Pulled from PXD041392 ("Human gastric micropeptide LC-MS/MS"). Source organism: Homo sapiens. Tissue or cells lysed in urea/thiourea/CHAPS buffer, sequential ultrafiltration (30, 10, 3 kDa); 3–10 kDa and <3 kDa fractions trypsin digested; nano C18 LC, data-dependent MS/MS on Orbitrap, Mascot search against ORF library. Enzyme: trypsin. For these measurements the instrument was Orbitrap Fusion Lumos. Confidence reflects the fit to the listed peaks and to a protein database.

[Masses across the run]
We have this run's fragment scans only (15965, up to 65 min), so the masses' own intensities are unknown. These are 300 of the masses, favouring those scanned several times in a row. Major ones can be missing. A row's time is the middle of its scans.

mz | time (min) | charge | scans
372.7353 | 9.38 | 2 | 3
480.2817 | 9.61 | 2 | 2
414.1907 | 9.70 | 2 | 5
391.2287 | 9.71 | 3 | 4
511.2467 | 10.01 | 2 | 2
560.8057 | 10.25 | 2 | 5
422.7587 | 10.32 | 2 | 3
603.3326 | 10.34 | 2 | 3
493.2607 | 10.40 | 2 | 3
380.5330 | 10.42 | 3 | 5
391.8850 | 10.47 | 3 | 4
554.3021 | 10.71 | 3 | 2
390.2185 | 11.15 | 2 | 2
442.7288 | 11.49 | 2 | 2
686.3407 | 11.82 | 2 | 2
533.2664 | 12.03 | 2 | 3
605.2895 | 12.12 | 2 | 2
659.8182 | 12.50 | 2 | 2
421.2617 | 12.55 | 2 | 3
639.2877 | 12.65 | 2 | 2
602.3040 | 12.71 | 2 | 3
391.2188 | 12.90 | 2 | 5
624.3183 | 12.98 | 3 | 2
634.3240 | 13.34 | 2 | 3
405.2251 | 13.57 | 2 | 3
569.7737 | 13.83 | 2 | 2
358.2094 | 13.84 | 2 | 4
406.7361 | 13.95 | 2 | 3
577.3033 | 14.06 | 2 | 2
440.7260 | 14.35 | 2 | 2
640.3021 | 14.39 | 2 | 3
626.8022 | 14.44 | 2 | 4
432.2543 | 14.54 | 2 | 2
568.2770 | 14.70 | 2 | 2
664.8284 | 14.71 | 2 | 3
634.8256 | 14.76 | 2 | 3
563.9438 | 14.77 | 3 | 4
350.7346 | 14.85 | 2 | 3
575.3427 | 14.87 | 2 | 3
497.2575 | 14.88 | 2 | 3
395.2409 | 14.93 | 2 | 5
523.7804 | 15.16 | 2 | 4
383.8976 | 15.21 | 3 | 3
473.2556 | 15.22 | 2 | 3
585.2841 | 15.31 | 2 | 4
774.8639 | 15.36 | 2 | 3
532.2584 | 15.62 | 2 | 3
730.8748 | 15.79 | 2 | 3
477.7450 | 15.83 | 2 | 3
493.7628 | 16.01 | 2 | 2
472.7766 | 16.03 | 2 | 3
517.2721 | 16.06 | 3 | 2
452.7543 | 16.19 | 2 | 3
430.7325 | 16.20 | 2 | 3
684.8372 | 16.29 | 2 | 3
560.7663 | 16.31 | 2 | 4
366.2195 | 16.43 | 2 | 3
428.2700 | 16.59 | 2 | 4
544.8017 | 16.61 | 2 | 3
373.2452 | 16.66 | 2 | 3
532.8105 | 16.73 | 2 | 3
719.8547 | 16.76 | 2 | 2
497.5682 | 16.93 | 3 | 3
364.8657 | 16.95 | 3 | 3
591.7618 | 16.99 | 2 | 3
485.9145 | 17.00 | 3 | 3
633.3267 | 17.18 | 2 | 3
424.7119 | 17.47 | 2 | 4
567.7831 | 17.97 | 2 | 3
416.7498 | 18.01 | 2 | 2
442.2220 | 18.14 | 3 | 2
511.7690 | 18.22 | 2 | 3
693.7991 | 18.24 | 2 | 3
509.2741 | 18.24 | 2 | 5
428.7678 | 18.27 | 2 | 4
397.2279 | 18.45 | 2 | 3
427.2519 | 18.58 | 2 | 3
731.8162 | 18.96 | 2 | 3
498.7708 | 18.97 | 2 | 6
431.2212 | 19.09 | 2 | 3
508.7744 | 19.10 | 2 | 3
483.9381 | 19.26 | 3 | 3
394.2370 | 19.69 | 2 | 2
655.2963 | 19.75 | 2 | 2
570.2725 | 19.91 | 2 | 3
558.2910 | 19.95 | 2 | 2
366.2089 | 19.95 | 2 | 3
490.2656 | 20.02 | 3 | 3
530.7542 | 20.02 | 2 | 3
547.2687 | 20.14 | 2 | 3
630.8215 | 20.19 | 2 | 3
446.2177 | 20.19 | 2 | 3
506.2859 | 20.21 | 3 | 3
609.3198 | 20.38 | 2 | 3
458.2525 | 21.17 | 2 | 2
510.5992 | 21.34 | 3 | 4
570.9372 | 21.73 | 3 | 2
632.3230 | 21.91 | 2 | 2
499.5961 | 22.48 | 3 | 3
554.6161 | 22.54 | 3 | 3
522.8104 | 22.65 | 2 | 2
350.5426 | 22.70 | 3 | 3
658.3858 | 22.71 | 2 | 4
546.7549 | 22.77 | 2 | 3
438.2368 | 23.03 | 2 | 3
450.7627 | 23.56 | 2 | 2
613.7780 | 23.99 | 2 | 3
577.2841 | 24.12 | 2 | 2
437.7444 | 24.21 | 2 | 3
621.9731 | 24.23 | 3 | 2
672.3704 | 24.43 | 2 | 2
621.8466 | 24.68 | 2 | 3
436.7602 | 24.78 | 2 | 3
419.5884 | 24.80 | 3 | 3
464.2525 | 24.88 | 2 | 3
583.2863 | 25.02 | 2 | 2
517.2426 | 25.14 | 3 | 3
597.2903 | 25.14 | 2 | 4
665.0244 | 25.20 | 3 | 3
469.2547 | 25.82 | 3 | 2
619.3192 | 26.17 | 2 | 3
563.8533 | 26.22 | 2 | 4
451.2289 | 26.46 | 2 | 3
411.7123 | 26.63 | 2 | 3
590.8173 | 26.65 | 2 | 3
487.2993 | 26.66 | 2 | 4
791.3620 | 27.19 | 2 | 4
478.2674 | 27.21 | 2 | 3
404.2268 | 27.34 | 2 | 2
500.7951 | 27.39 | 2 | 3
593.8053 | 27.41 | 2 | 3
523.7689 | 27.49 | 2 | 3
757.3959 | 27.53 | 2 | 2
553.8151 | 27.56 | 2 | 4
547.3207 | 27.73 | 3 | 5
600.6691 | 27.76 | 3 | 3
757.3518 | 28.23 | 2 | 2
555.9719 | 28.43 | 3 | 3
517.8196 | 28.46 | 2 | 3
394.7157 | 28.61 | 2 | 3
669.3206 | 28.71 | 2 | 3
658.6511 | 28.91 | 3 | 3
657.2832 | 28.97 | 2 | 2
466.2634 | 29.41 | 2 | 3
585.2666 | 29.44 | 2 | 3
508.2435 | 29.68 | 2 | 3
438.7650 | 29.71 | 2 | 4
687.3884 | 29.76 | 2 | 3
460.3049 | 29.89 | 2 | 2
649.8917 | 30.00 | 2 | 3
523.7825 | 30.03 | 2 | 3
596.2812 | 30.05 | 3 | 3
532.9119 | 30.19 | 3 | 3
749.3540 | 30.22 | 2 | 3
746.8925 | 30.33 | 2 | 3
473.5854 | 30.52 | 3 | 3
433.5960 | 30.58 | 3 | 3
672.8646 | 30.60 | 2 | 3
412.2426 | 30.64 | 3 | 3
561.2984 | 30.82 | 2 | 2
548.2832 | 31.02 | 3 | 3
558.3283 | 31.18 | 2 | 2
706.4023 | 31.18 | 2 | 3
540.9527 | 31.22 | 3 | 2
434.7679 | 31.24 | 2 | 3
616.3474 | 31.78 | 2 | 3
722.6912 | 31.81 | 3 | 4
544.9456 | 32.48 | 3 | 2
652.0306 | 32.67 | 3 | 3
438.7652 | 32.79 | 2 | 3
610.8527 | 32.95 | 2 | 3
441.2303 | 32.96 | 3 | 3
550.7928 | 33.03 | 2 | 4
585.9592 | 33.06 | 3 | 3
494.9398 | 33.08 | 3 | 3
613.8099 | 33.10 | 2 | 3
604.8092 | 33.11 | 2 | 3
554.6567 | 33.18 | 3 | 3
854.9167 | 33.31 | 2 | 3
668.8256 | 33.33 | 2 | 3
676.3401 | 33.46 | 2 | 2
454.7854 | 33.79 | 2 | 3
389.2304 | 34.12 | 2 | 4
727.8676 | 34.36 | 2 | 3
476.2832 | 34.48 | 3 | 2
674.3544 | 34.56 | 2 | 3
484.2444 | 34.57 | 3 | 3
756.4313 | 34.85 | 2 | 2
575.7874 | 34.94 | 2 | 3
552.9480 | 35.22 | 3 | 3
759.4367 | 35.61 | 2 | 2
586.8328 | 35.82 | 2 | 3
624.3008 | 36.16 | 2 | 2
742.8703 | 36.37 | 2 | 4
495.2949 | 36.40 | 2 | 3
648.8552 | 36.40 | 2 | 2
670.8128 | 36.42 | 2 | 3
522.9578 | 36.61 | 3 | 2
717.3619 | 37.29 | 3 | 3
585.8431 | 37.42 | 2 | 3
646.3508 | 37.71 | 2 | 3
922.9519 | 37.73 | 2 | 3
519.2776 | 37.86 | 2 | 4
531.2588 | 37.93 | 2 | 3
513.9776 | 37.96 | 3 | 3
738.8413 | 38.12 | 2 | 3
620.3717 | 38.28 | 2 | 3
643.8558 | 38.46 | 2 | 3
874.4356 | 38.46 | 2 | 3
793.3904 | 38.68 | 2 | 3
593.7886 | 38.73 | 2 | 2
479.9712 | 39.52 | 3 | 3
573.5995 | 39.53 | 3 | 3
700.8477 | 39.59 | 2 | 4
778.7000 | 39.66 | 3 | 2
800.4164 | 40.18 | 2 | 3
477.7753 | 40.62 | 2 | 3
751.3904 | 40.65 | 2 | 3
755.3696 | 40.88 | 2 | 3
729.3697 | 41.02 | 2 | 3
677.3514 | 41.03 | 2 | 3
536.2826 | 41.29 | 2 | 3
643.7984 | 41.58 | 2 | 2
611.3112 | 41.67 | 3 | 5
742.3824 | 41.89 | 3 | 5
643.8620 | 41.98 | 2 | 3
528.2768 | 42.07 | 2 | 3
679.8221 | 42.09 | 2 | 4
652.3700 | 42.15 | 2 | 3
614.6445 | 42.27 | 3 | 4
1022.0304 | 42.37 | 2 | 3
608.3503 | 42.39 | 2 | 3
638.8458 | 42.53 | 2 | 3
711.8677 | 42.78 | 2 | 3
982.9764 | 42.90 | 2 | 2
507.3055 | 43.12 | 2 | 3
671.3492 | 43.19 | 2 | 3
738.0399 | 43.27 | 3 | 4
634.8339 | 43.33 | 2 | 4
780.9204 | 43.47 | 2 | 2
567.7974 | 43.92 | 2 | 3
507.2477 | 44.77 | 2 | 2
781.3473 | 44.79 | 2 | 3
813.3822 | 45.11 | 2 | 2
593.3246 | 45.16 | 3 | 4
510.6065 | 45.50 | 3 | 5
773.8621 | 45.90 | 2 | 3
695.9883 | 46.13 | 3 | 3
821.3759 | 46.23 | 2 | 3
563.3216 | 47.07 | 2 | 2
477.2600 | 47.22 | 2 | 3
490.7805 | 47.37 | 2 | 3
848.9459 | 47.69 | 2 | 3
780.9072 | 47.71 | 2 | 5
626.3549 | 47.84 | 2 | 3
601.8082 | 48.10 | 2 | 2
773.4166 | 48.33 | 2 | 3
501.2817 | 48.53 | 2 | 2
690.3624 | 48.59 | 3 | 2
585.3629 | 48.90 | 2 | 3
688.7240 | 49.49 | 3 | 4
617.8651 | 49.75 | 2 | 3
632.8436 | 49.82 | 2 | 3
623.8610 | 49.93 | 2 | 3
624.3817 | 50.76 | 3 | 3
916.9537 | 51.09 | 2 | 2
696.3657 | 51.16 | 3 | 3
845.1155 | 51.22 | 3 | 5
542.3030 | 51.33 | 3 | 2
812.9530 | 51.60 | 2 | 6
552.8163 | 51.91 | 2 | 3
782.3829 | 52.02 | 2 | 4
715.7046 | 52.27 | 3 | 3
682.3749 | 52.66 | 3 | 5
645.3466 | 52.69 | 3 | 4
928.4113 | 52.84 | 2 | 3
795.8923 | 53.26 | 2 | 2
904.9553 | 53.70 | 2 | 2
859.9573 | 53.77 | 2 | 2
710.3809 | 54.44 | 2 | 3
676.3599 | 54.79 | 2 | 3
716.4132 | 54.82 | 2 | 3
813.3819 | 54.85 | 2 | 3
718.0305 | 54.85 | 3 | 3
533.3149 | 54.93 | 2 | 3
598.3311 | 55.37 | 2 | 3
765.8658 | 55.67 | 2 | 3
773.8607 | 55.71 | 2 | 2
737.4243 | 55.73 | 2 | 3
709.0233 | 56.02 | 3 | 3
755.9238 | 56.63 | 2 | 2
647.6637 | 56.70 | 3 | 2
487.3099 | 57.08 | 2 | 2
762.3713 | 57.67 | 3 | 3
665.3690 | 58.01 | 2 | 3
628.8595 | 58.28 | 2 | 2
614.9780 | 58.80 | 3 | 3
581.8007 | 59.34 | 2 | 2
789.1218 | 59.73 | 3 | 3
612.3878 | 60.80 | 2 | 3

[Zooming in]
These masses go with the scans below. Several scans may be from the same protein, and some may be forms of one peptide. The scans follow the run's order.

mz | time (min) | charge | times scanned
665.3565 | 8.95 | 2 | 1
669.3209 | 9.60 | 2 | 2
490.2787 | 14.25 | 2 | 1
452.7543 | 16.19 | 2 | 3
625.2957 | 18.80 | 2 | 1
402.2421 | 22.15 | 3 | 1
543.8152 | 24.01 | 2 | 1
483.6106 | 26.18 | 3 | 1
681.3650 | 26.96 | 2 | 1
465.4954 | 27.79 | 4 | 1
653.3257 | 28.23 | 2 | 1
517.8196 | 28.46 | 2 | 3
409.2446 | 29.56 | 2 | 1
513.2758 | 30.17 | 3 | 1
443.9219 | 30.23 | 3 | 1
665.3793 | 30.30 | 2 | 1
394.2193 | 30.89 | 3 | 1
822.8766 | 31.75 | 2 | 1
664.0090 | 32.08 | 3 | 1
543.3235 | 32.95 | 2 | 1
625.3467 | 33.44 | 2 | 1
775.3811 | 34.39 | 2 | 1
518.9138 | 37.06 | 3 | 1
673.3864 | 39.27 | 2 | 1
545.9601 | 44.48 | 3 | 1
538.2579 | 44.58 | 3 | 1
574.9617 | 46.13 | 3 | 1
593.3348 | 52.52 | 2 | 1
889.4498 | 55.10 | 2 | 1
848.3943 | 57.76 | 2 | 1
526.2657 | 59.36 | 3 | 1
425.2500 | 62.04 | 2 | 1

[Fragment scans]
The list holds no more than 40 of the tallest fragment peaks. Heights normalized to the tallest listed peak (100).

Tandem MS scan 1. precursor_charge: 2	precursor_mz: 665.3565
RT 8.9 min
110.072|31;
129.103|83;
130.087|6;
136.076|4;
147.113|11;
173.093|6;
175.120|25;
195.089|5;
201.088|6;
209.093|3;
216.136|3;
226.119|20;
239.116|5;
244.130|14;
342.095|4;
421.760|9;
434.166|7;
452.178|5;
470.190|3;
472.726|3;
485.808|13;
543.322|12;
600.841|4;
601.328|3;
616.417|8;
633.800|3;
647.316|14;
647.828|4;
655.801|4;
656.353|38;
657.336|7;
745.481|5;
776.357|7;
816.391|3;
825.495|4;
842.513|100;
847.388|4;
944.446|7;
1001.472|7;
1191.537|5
Putative peptide: EDDKPETVIKR [99%]
Source protein: GTP:AMP phosphotransferase AK3, mitochondrial (AK3, Q9UIJ7)
Marked peaks:
mz,ion
175.120,y1
216.136,int(DK-CO)
244.130,int(DK)
342.095,b3-H2O
421.760,y7^2
470.190,b4-H2O
485.808,y8^2
543.322,y9^2
600.841,y10^2
616.417,y5
656.353,precursor-H2O^2
842.513,y7

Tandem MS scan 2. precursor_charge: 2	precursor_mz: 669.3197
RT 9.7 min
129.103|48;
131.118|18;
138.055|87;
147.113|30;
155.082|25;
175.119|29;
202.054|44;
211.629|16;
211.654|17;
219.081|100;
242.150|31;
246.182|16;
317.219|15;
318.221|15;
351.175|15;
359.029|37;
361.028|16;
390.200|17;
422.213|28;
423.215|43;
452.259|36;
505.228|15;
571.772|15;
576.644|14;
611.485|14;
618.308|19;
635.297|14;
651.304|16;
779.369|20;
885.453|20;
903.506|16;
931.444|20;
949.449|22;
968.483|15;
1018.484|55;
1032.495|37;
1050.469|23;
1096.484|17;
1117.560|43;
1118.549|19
Putative peptide: IQM[Oxidation]SNLM[Oxidation]NQAR [90%]
Source protein: V-type proton ATPase subunit E 1 (ATP6V1E1, P36543)
Marked peaks:
mz,ion
175.119,y1
242.150,b2
635.297,y5
885.453,y8-CH4SO
931.444,y8-H2O
949.449,y8
1032.495,y9-CH4SO
1096.484,y9
Probable second peptide in the scan: AM[Oxidation]VSNAQLDNEK, 2+, precursor 668.32. Ions: y1 147.113, b2 219.081, y3 390.200, y4 505.228, y5 618.308, y9 1018.484

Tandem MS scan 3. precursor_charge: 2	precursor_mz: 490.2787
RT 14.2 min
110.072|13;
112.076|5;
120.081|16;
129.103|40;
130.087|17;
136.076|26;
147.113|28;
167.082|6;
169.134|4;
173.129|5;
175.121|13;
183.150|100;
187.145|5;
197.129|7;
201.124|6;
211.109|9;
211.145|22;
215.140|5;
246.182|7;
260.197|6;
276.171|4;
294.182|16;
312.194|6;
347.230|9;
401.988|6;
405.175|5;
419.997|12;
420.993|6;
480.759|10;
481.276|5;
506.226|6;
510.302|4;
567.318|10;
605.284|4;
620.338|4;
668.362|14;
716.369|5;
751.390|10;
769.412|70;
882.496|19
Putative peptide: PITTGYTVK [99%]
Source protein: Calcyclin-binding protein (CACYBP, Q9HB71)
Marked peaks:
mz,ion
129.103,y1-H2O
130.087,y1-NH3
136.076,Y immonium
147.113,y1
173.129,int(TV-CO)
183.150,a2
187.145,int(IT-CO)
197.129,int(IT-H2O)
201.124,int(TV)
211.145,b2
215.140,int(IT)
246.182,y2
294.182,b3-H2O
312.194,b3
347.230,y3
481.276,precursor-H2O^2
567.318,y5
668.362,y6
716.369,b7-H2O
769.412,y7
882.496,y8

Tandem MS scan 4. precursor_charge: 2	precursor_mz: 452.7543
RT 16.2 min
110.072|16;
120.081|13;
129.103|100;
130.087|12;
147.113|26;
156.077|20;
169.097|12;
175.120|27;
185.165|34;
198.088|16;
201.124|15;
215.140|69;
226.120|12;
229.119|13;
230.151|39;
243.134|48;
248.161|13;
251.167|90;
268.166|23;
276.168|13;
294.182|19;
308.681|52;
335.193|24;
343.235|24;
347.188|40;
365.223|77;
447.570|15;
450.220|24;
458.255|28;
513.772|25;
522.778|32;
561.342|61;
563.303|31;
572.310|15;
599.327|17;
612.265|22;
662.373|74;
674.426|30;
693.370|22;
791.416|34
Putative peptide: LEVLDSTK [99%]
Source protein: Cytochrome b-c1 complex subunit Rieske, mitochondrial (UQCRFS1, P47985) (or a close relative)
Marked peaks:
mz,ion
129.103,y1-H2O
130.087,y1-NH3
147.113,y1
215.140,a2
230.151,y2-H2O
243.134,b2
248.161,y2
335.193,y3
450.220,y4
563.303,y5
662.373,y6
791.416,y7

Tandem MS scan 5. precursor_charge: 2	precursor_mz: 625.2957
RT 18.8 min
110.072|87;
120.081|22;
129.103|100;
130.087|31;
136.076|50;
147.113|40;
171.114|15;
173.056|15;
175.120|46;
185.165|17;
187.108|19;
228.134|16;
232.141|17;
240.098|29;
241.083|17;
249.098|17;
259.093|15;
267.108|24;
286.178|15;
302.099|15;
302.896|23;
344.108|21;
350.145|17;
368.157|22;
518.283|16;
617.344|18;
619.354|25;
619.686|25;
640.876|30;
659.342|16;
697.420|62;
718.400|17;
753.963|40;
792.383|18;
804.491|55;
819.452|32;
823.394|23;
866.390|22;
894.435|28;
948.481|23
Putative peptide: DGEETTVEEIK [99%]
Source protein: Medium-chain acyl-CoA ligase ACSF2, mitochondrial (ACSF2, Q96CM8)
Marked peaks:
mz,ion
129.103,y1-H2O
130.087,y1-NH3
147.113,y1
173.056,b2
302.099,b3
518.283,y4
718.400,y6
819.452,y7

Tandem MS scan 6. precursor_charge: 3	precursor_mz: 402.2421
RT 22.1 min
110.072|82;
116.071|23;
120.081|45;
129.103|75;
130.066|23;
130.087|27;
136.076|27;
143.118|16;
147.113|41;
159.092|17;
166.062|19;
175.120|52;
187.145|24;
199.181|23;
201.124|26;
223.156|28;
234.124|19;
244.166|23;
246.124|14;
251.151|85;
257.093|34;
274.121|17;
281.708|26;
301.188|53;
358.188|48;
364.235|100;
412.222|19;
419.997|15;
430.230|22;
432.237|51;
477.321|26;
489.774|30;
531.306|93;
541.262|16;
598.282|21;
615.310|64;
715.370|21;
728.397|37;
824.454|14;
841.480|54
Putative peptide: ILHLLGQEGPK [99%]
Source protein: Coatomer subunit gamma-1 (COPG1, Q9Y678)
Marked peaks:
mz,ion
110.072,H immonium
129.103,y1-H2O
130.087,y1-NH3
147.113,y1
199.181,a2
223.156,int(LH-CO)
244.166,y2
251.151,int(LH)
301.188,y3
364.235,b3
412.222,y4-H2O
430.230,y4
477.321,b4
489.774,y9^2
541.262,y5-NH3
598.282,y6-NH3
615.310,y6
728.397,y7
824.454,y8-NH3
841.480,y8

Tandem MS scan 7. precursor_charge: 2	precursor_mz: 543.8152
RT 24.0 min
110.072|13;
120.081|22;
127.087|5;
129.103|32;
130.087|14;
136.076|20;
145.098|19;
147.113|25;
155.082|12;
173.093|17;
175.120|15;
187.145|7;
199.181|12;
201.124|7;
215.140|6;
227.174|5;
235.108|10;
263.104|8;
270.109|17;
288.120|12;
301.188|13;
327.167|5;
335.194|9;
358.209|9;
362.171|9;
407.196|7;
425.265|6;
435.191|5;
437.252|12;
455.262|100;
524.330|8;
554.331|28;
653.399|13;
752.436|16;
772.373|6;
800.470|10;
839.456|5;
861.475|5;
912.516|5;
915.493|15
Putative peptide: [Delta:H(2)C(2)]-RLEVLDSTK [30%]
Source protein: Cytochrome b-c1 complex subunit Rieske, mitochondrial (UQCRFS1, P47985) (or a close relative), if the peptide is right
Marked peaks:
mz,ion
129.103,y1-H2O
130.087,y1-NH3
147.113,y1
335.194,y3
524.330,b4
752.436,b6
839.456,b7

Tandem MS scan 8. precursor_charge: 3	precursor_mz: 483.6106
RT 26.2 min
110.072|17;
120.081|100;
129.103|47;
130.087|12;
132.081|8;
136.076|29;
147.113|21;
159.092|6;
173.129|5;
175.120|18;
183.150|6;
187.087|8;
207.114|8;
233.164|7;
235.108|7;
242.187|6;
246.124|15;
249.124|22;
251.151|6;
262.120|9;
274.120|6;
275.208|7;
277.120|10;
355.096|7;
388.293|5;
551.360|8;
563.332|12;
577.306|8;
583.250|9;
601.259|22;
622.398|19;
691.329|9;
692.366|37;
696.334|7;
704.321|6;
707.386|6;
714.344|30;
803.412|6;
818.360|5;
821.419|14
Putative peptide: EERADLIAYLKK [99%]
Source protein: Cytochrome c (CYCS, P99999)
Marked peaks:
mz,ion
129.103,y1-H2O
130.087,y1-NH3
136.076,Y immonium
147.113,y1
235.108,b4-NH3^2
275.208,y2
388.293,y3
551.360,y4
583.250,b5-H2O
601.259,b5
622.398,y5
696.334,b6-H2O
714.344,b6

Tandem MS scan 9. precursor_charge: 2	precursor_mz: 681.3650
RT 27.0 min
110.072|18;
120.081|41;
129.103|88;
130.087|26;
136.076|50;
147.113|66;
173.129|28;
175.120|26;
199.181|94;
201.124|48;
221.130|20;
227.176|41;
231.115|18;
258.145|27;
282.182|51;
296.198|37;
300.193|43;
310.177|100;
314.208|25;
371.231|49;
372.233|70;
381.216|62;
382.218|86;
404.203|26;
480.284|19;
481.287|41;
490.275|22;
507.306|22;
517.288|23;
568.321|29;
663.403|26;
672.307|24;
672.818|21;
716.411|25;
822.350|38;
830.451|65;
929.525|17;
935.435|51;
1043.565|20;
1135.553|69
Putative peptide: IISIIEENSESK [90%]
Source protein: Coatomer subunit gamma-1 (COPG1, Q9Y678)
Marked peaks:
mz,ion
129.103,y1-H2O
130.087,y1-NH3
147.113,y1
199.181,a2
227.176,b2
296.198,b3-H2O
314.208,b3
822.350,y7
935.435,y8
1135.553,y10

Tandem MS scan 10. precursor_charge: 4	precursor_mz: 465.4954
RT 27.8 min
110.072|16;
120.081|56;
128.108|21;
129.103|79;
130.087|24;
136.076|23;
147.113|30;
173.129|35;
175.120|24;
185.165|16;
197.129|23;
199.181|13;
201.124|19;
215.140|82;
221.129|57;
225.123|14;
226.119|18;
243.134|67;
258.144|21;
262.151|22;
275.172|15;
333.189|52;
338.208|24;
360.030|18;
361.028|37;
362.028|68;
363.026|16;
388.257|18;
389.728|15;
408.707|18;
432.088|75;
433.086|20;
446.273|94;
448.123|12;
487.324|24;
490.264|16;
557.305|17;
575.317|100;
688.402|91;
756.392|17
Putative peptide: VTFDDHDSVDKIVIQK [90%]
Source protein: Heterogeneous nuclear ribonucleoprotein A1 (HNRNPA1, P09651) (or a close relative)
Marked peaks:
mz,ion
110.072,H immonium
120.081,F immonium
129.103,y1-H2O
130.087,y1-NH3
147.113,y1
173.129,a2
201.124,b2
258.144,y2-NH3
275.172,y2
388.257,y3
487.324,y4
756.392,y13^2

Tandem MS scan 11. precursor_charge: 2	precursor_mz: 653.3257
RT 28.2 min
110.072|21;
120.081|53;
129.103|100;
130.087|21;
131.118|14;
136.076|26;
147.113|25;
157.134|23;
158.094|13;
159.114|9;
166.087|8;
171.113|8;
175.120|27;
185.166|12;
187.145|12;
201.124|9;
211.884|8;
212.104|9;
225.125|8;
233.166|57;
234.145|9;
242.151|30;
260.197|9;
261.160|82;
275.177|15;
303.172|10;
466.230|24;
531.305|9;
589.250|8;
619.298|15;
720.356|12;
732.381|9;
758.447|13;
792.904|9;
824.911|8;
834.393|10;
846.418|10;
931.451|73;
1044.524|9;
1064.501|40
Against scan 2, the neutral mass is about 31.99 Da lighter. Shared peaks include scan 2's b2 and y1. Moved by the same mass: scan 2's y9 to 1064.501.
Putative peptide: IQMSNLMNQAR [99%]
Source protein: V-type proton ATPase subunit E 1 (ATP6V1E1, P36543)
Marked peaks:
mz,ion
158.094,y1-NH3
175.120,y1
225.125,b2-NH3
242.151,b2
619.298,y5
732.381,y6
846.418,y7
1064.501,y9

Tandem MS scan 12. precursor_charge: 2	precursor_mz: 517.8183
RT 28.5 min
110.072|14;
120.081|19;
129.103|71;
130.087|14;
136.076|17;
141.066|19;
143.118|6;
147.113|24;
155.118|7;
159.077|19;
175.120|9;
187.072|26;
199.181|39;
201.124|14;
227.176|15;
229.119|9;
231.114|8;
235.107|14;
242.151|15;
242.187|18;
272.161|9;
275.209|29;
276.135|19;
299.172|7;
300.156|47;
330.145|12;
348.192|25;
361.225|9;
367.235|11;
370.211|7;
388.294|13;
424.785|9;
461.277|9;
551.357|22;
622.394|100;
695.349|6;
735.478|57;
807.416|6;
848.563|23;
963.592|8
Against scan 8, the neutral mass is about 414.19 Da lighter. Shared peaks include scan 8's y1, y2, y3, y4 and y5. Moved by the same mass: scan 8's b5 to 187.072 (b2 here), b6 to 300.156 (b3 here).
Putative peptide: ADLIAYLKK [99%]
Source protein: Cytochrome c (CYCS, P99999)
Marked peaks:
mz,ion
129.103,y1-H2O
130.087,y1-NH3
136.076,Y immonium
147.113,y1
159.077,a2
187.072,b2
199.181,int(LI-CO)
201.124,int(DL-CO)
227.176,int(LI)
229.119,int(DL)
235.107,int(AY)
242.187,int(LK)
272.161,a3
275.209,y2
300.156,b3
348.192,int(IAY)
388.294,y3
424.785,y7^2
461.277,int(LIAY)
551.357,y4
622.394,y5
735.478,y6
848.563,y7
963.592,y8

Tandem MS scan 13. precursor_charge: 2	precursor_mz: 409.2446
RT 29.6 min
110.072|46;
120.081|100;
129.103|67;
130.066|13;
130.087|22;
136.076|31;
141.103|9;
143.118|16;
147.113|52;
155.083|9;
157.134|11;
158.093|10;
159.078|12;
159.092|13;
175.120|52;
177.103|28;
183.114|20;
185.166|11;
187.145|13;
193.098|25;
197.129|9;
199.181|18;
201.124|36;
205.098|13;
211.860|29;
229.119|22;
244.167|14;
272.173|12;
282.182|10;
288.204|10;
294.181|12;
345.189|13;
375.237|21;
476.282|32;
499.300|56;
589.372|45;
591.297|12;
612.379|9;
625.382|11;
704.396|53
Putative peptide: IDLTSLR [45%]; LDITSIR [45%]; LDLSKNK [5%]
Source protein: Schlafen family member 5 (SLFN5, Q08AF3) (or a close relative)
Marked peaks under the best match:
mz,ion
158.093,y1-NH3
175.120,y1
201.124,a2
229.119,b2
288.204,y2
375.237,y3
476.282,y4
589.372,y5
704.396,y6

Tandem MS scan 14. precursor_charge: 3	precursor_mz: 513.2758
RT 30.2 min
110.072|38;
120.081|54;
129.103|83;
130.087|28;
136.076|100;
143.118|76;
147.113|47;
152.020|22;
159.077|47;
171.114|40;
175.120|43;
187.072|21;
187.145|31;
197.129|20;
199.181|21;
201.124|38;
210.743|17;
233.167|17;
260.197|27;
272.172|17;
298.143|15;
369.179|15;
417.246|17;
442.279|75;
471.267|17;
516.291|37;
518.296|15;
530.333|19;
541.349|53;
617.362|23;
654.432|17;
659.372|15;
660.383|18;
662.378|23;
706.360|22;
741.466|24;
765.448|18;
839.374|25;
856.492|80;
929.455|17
Putative peptide: YDKQIDLSTVDLK [90%]
Source protein: Mesencephalic astrocyte-derived neurotrophic factor (MANF, P55145)
Marked peaks:
mz,ion
129.103,y1-H2O
130.087,y1-NH3
136.076,Y immonium
147.113,y1
260.197,y2
662.378,y6
Probable second peptide in the scan: AVDSLVPIGR, 2+, precursor 513.80. Ions: b2 171.114, y1 175.120, y4 442.279, y5 541.349, y6 654.432, y7 741.466, y8 856.492

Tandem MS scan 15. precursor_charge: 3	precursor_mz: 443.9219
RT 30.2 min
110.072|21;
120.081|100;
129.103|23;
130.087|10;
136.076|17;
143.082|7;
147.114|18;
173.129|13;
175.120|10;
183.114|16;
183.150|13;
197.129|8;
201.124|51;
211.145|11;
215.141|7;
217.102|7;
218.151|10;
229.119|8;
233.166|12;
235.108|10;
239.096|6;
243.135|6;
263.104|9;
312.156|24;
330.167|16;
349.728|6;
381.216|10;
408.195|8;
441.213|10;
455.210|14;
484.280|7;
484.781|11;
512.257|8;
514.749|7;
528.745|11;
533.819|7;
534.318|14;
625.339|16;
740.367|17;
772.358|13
Putative peptide: DLPLLIENM[Oxidation]KK [60%]
Source protein: Anterior gradient protein 3 (AGR3, Q8TD06), if the peptide is right
Marked peaks:
mz,ion
129.103,y1-H2O
130.087,y1-NH3
147.114,y1
201.124,a2
229.119,b2

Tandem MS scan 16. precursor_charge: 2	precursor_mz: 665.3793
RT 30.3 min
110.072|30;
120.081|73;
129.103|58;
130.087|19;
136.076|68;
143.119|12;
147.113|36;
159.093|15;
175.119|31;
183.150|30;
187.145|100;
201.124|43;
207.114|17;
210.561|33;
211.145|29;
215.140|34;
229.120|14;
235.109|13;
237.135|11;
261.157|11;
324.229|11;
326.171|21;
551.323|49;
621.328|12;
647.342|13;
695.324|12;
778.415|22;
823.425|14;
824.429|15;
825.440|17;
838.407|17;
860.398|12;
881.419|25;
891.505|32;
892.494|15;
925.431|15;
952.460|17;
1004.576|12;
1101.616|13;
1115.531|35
Putative peptide: DLPLLIENM[Oxidation]KK [99%]
Source protein: Anterior gradient protein 3 (AGR3, Q8TD06)
Marked peaks:
mz,ion
129.103,y1-H2O
130.087,y1-NH3
147.113,y1
201.124,a2
229.120,b2
324.229,int(LPL)
326.171,b3
551.323,y9^2
778.415,y6
891.505,y7
1004.576,y8
1101.616,y9

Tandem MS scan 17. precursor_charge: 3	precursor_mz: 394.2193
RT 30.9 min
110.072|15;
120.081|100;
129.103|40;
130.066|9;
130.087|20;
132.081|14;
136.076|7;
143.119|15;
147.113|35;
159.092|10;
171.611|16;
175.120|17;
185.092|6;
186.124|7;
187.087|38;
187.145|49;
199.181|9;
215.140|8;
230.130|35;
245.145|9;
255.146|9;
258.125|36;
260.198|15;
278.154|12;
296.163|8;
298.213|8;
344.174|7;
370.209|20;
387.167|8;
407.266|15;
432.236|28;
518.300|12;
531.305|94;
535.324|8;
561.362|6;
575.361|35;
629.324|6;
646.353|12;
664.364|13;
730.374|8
Putative peptide: GKSPFEQFLK [99%]
Source protein: Protein FAM3D (FAM3D, Q96BQ1)
Marked peaks:
mz,ion
120.081,F immonium
129.103,y1-H2O
130.087,y1-NH3
147.113,y1
186.124,b2
255.146,b3-H2O
260.198,y2
370.209,b4
407.266,y3
518.300,y4-NH3
535.324,y4
646.353,y5-H2O
664.364,y5

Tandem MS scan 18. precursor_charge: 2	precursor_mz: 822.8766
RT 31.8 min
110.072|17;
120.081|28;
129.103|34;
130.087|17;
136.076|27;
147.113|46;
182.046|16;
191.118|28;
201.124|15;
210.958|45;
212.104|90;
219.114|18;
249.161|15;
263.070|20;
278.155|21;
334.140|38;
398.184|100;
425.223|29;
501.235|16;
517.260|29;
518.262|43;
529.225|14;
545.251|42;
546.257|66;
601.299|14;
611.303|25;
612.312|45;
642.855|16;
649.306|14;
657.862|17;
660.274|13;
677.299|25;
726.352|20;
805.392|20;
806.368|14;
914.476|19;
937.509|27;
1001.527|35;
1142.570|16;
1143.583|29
Putative peptide: AFDM[Oxidation]YSGDVM[Oxidation]HLVK [90%]
Source protein: Protein FAM3D (FAM3D, Q96BQ1)
Marked peaks:
mz,ion
110.072,H immonium
120.081,F immonium
129.103,y1-H2O
130.087,y1-NH3
136.076,Y immonium
147.113,y1
191.118,a2
219.114,b2
334.140,b3
398.184,int(M[Oxidation]HL)
914.476,y8
937.509,y9-CH4SO

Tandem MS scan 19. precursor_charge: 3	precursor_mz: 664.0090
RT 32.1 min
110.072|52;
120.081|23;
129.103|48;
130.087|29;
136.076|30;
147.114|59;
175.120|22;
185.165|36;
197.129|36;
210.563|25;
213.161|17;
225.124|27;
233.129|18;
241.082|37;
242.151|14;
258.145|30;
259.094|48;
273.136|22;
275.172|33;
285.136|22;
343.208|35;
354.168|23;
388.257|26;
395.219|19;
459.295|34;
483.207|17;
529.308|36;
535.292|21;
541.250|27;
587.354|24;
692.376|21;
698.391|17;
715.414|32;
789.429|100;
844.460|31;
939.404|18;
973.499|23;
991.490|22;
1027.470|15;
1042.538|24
Putative peptide: LVQAAQM[Oxidation]LQSDPYSVPAR [90%]
Source protein: Vinculin (VCL, P18206)
Marked peaks:
mz,ion
136.076,Y immonium
175.120,y1
185.165,a2
213.161,b2
343.208,y3
395.219,y7^2
529.308,y5
692.376,y6
789.429,y7
991.490,y9

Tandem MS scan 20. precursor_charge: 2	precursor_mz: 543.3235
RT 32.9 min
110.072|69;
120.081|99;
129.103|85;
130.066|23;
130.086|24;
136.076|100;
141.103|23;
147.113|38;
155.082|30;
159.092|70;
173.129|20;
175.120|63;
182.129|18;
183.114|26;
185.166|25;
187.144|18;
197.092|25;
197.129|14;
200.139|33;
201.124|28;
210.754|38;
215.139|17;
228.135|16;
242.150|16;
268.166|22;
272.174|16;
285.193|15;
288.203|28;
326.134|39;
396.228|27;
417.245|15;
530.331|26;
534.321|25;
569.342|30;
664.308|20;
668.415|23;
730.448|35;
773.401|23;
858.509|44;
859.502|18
Putative peptide: QVQSLLELR [99%]
Source protein: 1-phosphatidylinositol 4,5-bisphosphate phosphodiesterase beta-3 (PLCB3, Q01970)
Marked peaks:
mz,ion
175.120,y1
200.139,a2
228.135,b2
288.203,y2
417.245,y3
530.331,y4
534.321,precursor-H2O^2
730.448,y6
858.509,y7

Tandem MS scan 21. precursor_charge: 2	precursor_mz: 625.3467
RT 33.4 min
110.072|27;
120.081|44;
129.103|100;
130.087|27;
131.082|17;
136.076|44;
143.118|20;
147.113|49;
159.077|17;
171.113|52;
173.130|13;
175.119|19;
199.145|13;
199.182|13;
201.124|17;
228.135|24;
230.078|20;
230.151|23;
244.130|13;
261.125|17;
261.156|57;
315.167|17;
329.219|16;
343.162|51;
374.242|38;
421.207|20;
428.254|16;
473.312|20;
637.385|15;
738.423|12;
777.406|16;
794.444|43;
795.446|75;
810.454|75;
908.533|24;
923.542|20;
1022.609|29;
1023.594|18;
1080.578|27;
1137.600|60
Putative peptide: LGGDLGTYVINK [99%]
Source protein: Frataxin, mitochondrial (FXN, Q16595)
Marked peaks:
mz,ion
129.103,y1-H2O
130.087,y1-NH3
136.076,Y immonium
143.118,a2
147.113,y1
171.113,b2
228.135,b3
230.078,int(GGD)
244.130,y2-NH3
261.156,y2
315.167,a4
343.162,b4
374.242,y3
421.207,int(GTYV)
473.312,y4
794.444,y7

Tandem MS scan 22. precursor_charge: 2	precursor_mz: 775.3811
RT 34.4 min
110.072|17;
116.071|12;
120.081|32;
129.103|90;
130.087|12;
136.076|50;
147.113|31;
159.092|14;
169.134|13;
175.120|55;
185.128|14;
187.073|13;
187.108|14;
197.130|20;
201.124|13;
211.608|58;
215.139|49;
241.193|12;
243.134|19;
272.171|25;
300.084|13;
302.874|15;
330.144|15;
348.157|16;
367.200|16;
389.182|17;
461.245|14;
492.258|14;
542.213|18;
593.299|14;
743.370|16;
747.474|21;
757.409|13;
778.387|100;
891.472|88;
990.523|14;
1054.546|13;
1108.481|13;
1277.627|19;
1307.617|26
Putative peptide: EIDDSVLGQTGPYR [99%]
Source protein: Mitochondrial import inner membrane translocase subunit TIM44 (TIMM44, O43615)
Marked peaks:
mz,ion
136.076,Y immonium
175.120,y1
187.108,int(SV)
215.139,a2
243.134,b2
492.258,y4
542.213,b5-H2O
593.299,y5
778.387,y7
891.472,y8
990.523,y9
1307.617,y12

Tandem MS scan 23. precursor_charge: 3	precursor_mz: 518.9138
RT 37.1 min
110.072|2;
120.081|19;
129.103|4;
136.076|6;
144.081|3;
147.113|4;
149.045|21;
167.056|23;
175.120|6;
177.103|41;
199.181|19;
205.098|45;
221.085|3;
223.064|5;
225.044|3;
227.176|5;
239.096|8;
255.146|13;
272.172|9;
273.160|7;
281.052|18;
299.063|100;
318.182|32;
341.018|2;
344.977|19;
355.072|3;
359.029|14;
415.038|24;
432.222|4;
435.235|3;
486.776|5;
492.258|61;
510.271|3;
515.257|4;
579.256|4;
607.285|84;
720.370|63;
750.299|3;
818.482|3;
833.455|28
Putative peptide: YHFNMGLLM[Oxidation]GEAR [90%]
Source protein: Glutamine--tRNA ligase (QARS1, P47897)
Marked peaks:
mz,ion
110.072,H immonium
120.081,F immonium
136.076,Y immonium
175.120,y1
432.222,y4
515.257,y5-CH4SO
579.256,y5
750.299,b6
Probable second peptide in the scan: GFLIDGYPR, 2+, precursor 519.28. Ions: b2 205.098, y2 272.172, b3 318.182, y3 435.235, y4 492.258, y5 607.285, y6 720.370, y7 833.455

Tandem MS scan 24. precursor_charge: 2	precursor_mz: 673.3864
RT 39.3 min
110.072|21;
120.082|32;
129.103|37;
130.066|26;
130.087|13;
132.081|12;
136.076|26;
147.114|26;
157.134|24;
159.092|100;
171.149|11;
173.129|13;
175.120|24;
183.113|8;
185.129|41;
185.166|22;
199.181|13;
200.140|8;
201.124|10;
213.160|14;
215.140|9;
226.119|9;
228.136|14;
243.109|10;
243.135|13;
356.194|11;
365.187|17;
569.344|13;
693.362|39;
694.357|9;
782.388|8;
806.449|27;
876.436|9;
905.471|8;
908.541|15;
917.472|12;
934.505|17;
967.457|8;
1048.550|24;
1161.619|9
Putative peptide: LALNQISQISMK [90%]
Source protein: Ribosome-recycling factor, mitochondrial (MRRF, Q96E11)
Marked peaks:
mz,ion
129.103,y1-H2O
130.087,y1-NH3
147.114,y1
157.134,a2
185.129,b2
356.194,int(LNQ)
365.187,y3
693.362,y6
806.449,y7
917.472,y8-NH3
934.505,y8
1048.550,y9

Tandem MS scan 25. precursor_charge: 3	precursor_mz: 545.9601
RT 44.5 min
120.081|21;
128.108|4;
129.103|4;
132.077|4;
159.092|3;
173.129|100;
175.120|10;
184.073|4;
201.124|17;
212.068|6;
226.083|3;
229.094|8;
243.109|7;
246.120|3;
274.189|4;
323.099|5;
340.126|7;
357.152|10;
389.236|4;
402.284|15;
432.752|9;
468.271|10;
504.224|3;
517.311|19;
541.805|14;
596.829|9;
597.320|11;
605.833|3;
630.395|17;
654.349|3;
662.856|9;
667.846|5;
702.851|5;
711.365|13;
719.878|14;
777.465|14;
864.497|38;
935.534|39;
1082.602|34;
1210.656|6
Putative peptide: ISQKEDASEFQILK [60%]
Source protein: Melanoma inhibitory activity protein 2 (MIA2, Q96PC5), if the peptide is right
Marked peaks:
mz,ion
120.081,F immonium
129.103,y1-H2O
173.129,a2
201.124,b2
389.236,y6^2
432.752,y7^2
468.271,y8^2
777.465,y6
864.497,y7
935.534,y8

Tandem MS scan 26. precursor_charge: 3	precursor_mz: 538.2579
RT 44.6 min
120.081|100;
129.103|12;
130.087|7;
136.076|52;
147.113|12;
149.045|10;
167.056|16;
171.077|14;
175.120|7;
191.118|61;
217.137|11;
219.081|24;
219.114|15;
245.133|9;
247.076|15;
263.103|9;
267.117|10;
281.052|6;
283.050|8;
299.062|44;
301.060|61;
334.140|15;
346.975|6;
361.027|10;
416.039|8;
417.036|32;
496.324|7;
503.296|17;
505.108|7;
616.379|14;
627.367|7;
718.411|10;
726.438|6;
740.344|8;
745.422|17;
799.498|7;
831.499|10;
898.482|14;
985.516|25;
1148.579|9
Against scan 18, this peptide measures about 31.99 Da lighter. Recurring here: that scan's b2, b3 and y1.
Putative peptide: AFDMYSGDVMHLVK [99%]
Source protein: Protein FAM3D (FAM3D, Q96BQ1)
Marked peaks:
mz,ion
120.081,F immonium
129.103,y1-H2O
130.087,y1-NH3
136.076,Y immonium
147.113,y1
191.118,a2
219.081,int(DM-CO)
219.114,b2
247.076,int(DM)
263.103,int(FD)
334.140,b3
496.324,y4
627.367,y5
726.438,y6
898.482,y8
985.516,y9
1148.579,y10

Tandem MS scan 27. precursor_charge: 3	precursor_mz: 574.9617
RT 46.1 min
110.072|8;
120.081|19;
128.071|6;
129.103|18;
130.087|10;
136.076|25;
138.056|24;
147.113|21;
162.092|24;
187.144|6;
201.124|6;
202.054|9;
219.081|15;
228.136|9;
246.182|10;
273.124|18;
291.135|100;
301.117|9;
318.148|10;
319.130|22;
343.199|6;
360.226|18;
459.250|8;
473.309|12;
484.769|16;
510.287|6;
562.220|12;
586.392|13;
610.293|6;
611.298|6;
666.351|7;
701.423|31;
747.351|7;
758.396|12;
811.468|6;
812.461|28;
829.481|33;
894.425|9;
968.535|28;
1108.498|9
Putative peptide: AM[Oxidation]VALIDVFHQYSGR [99%]
Source protein: Protein S100-B (S100B, P04271)
Marked peaks:
mz,ion
110.072,H immonium
120.081,F immonium
136.076,Y immonium
219.081,b2
318.148,b3
610.293,y5
611.298,y10^2
747.351,y6
894.425,y7
1108.498,y9

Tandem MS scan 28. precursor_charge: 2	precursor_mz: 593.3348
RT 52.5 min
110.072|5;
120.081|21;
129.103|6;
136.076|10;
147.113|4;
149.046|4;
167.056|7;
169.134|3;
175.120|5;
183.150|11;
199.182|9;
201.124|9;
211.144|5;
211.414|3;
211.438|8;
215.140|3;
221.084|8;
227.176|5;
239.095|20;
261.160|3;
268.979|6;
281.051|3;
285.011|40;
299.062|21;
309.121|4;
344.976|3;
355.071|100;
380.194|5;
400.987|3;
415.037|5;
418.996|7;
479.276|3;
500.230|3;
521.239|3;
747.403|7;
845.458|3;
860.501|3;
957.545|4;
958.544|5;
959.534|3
Relative to scan 16, the neutral mass is about 144.09 Da lighter. The peaks in common include that scan's y1. Shifted by that mass, divided by the ion's charge: that scan's y7 to 747.403 (y6 here), y9 to 957.545 (y8 here), y9^2 to 479.276 (y8^2 here).
Putative peptide: DLPLLIENMK [90%]
Source protein: Anterior gradient protein 3 (AGR3, Q8TD06)
Marked peaks:
mz,ion
129.103,y1-H2O
147.113,y1
201.124,a2
479.276,y8^2
521.239,y4
747.403,y6
957.545,y8

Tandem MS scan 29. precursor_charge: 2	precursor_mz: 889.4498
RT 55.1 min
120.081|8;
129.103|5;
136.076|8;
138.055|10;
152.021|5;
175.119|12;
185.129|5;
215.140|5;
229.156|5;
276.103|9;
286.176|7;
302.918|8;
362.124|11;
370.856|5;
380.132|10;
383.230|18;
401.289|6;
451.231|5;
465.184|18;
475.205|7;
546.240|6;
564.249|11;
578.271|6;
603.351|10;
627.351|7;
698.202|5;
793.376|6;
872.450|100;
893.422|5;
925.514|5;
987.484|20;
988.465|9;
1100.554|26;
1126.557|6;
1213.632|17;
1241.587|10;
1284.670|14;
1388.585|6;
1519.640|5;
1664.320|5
Putative peptide: unknown

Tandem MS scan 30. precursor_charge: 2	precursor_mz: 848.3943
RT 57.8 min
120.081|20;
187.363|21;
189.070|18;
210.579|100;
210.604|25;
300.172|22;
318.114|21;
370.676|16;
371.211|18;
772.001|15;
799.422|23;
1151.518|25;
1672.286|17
Putative peptide: GMEARGMDARGLEM[Oxidation]R [30%]; GMEARGM[Oxidation]DARGLEMR [25%]
Source protein: Cleavage stimulation factor subunit 2 tau variant (CSTF2T, Q9H0L4), if the peptide is right
Marked peaks under the best match:
mz,ion
189.070,b2
318.114,b3
1151.518,y10

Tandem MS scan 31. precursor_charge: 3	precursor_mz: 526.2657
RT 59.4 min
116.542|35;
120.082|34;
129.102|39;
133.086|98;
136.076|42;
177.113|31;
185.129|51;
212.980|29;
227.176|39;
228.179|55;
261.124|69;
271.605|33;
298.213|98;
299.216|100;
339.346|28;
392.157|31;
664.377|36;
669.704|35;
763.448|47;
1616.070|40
Putative peptide: KIAEKDEEIDQMK [55%]
Source protein: Myosin-1 (MYH1, P12882), if the peptide is right
Marked peaks:
mz,ion
129.102,y1-H2O
261.124,y4^2

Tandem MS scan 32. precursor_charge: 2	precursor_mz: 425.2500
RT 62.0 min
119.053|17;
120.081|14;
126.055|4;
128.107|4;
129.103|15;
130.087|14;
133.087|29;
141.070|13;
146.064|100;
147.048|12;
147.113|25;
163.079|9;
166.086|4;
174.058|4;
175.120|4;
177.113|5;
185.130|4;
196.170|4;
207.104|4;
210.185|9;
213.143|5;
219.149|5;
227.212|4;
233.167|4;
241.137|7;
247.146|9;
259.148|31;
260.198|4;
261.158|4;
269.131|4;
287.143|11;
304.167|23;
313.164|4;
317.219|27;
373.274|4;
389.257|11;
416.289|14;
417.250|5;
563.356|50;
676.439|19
Putative peptide: [Acetyl]-MIFVGIK [85%]
Source protein: Cytochrome c (CYCS, P99999)
Marked peaks:
mz,ion
120.081,F immonium
129.103,y1-H2O
130.087,y1-NH3
146.064,a1
147.113,y1
174.058,b1
219.149,int(FV-CO)
233.167,int(IF-CO)
247.146,int(FV)
259.148,a2
260.198,y2
261.158,int(IF)
269.131,b2-H2O
287.143,b2
304.167,int(FVG)
317.219,y3
416.289,y4
417.250,int(IFVG)
563.356,y5
676.439,y6

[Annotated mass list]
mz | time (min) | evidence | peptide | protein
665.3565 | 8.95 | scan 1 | EDDKPETVIKR | AK3
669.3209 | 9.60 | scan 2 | IQM[Oxidation]SNLM[Oxidation]NQAR | ATP6V1E1
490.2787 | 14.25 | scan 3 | PITTGYTVK | CACYBP
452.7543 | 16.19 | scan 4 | LEVLDSTK | UQCRFS1 (or a close relative)
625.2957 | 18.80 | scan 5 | DGEETTVEEIK | ACSF2
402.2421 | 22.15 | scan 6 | ILHLLGQEGPK | COPG1
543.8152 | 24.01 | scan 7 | [Delta:H(2)C(2)]-RLEVLDSTK (only a guess) | UQCRFS1 (or a close relative), if the peptide is right
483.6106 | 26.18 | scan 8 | EERADLIAYLKK | CYCS
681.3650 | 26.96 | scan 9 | IISIIEENSESK | COPG1
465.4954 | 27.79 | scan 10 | VTFDDHDSVDKIVIQK | HNRNPA1 (or a close relative)
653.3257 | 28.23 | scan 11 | IQMSNLMNQAR | ATP6V1E1
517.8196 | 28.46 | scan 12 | ADLIAYLKK | CYCS
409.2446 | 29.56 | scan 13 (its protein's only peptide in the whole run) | IDLTSLR (I or L uncertain) | SLFN5 (or a close relative) (rests on one peptide)
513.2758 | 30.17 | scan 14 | YDKQIDLSTVDLK | MANF
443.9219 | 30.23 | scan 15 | DLPLLIENM[Oxidation]KK (uncertain) | AGR3, if the peptide is right
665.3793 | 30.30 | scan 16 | DLPLLIENM[Oxidation]KK | AGR3
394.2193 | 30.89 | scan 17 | GKSPFEQFLK | FAM3D
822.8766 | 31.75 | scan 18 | AFDM[Oxidation]YSGDVM[Oxidation]HLVK | FAM3D
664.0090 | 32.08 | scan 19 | LVQAAQM[Oxidation]LQSDPYSVPAR | VCL
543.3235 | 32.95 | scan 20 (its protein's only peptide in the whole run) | QVQSLLELR | PLCB3 (rests on one peptide)
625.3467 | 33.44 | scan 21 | LGGDLGTYVINK | FXN
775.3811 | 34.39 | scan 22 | EIDDSVLGQTGPYR | TIMM44
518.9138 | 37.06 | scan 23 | YHFNMGLLM[Oxidation]GEAR | QARS1
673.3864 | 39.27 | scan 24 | LALNQISQISMK | MRRF
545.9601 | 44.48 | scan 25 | ISQKEDASEFQILK (uncertain) | MIA2, if the peptide is right
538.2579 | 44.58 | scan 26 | AFDMYSGDVMHLVK | FAM3D
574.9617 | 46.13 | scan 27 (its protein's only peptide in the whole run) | AM[Oxidation]VALIDVFHQYSGR | S100B (rests on one peptide)
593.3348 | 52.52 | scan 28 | DLPLLIENMK | AGR3
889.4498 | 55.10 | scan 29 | unknown | -
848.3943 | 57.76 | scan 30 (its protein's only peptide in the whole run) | GMEARGMDARGLEM[Oxidation]R (only a guess) | CSTF2T, if the peptide is right (rests on one peptide)
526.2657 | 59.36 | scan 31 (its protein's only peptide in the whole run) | KIAEKDEEIDQMK (uncertain) | MYH1, if the peptide is right (rests on one peptide)
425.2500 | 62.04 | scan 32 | [Acetyl]-MIFVGIK | CYCS

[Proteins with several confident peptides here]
- Scans 6 and 9: 2 peptides of Coatomer subunit gamma-1 (COPG1, Q9Y678). These scans cover residues 421-432 and 455-465 of its 874 residues.
- Scans 8, 12 and 32: 3 peptides of Cytochrome c (CYCS, P99999). These scans cover residues 81-87 and 90-101 of its 105 residues.
- Scans 16 and 28: 2 peptides of Anterior gradient protein 3 (AGR3, Q8TD06). These scans cover residues 147-157 of its 166 residues. Scan 15 may belong here too.
- Scans 17, 18 and 26: 2 peptides of Protein FAM3D (FAM3D, Q96BQ1). These scans cover residues 118-131 and 189-198 of its 224 residues.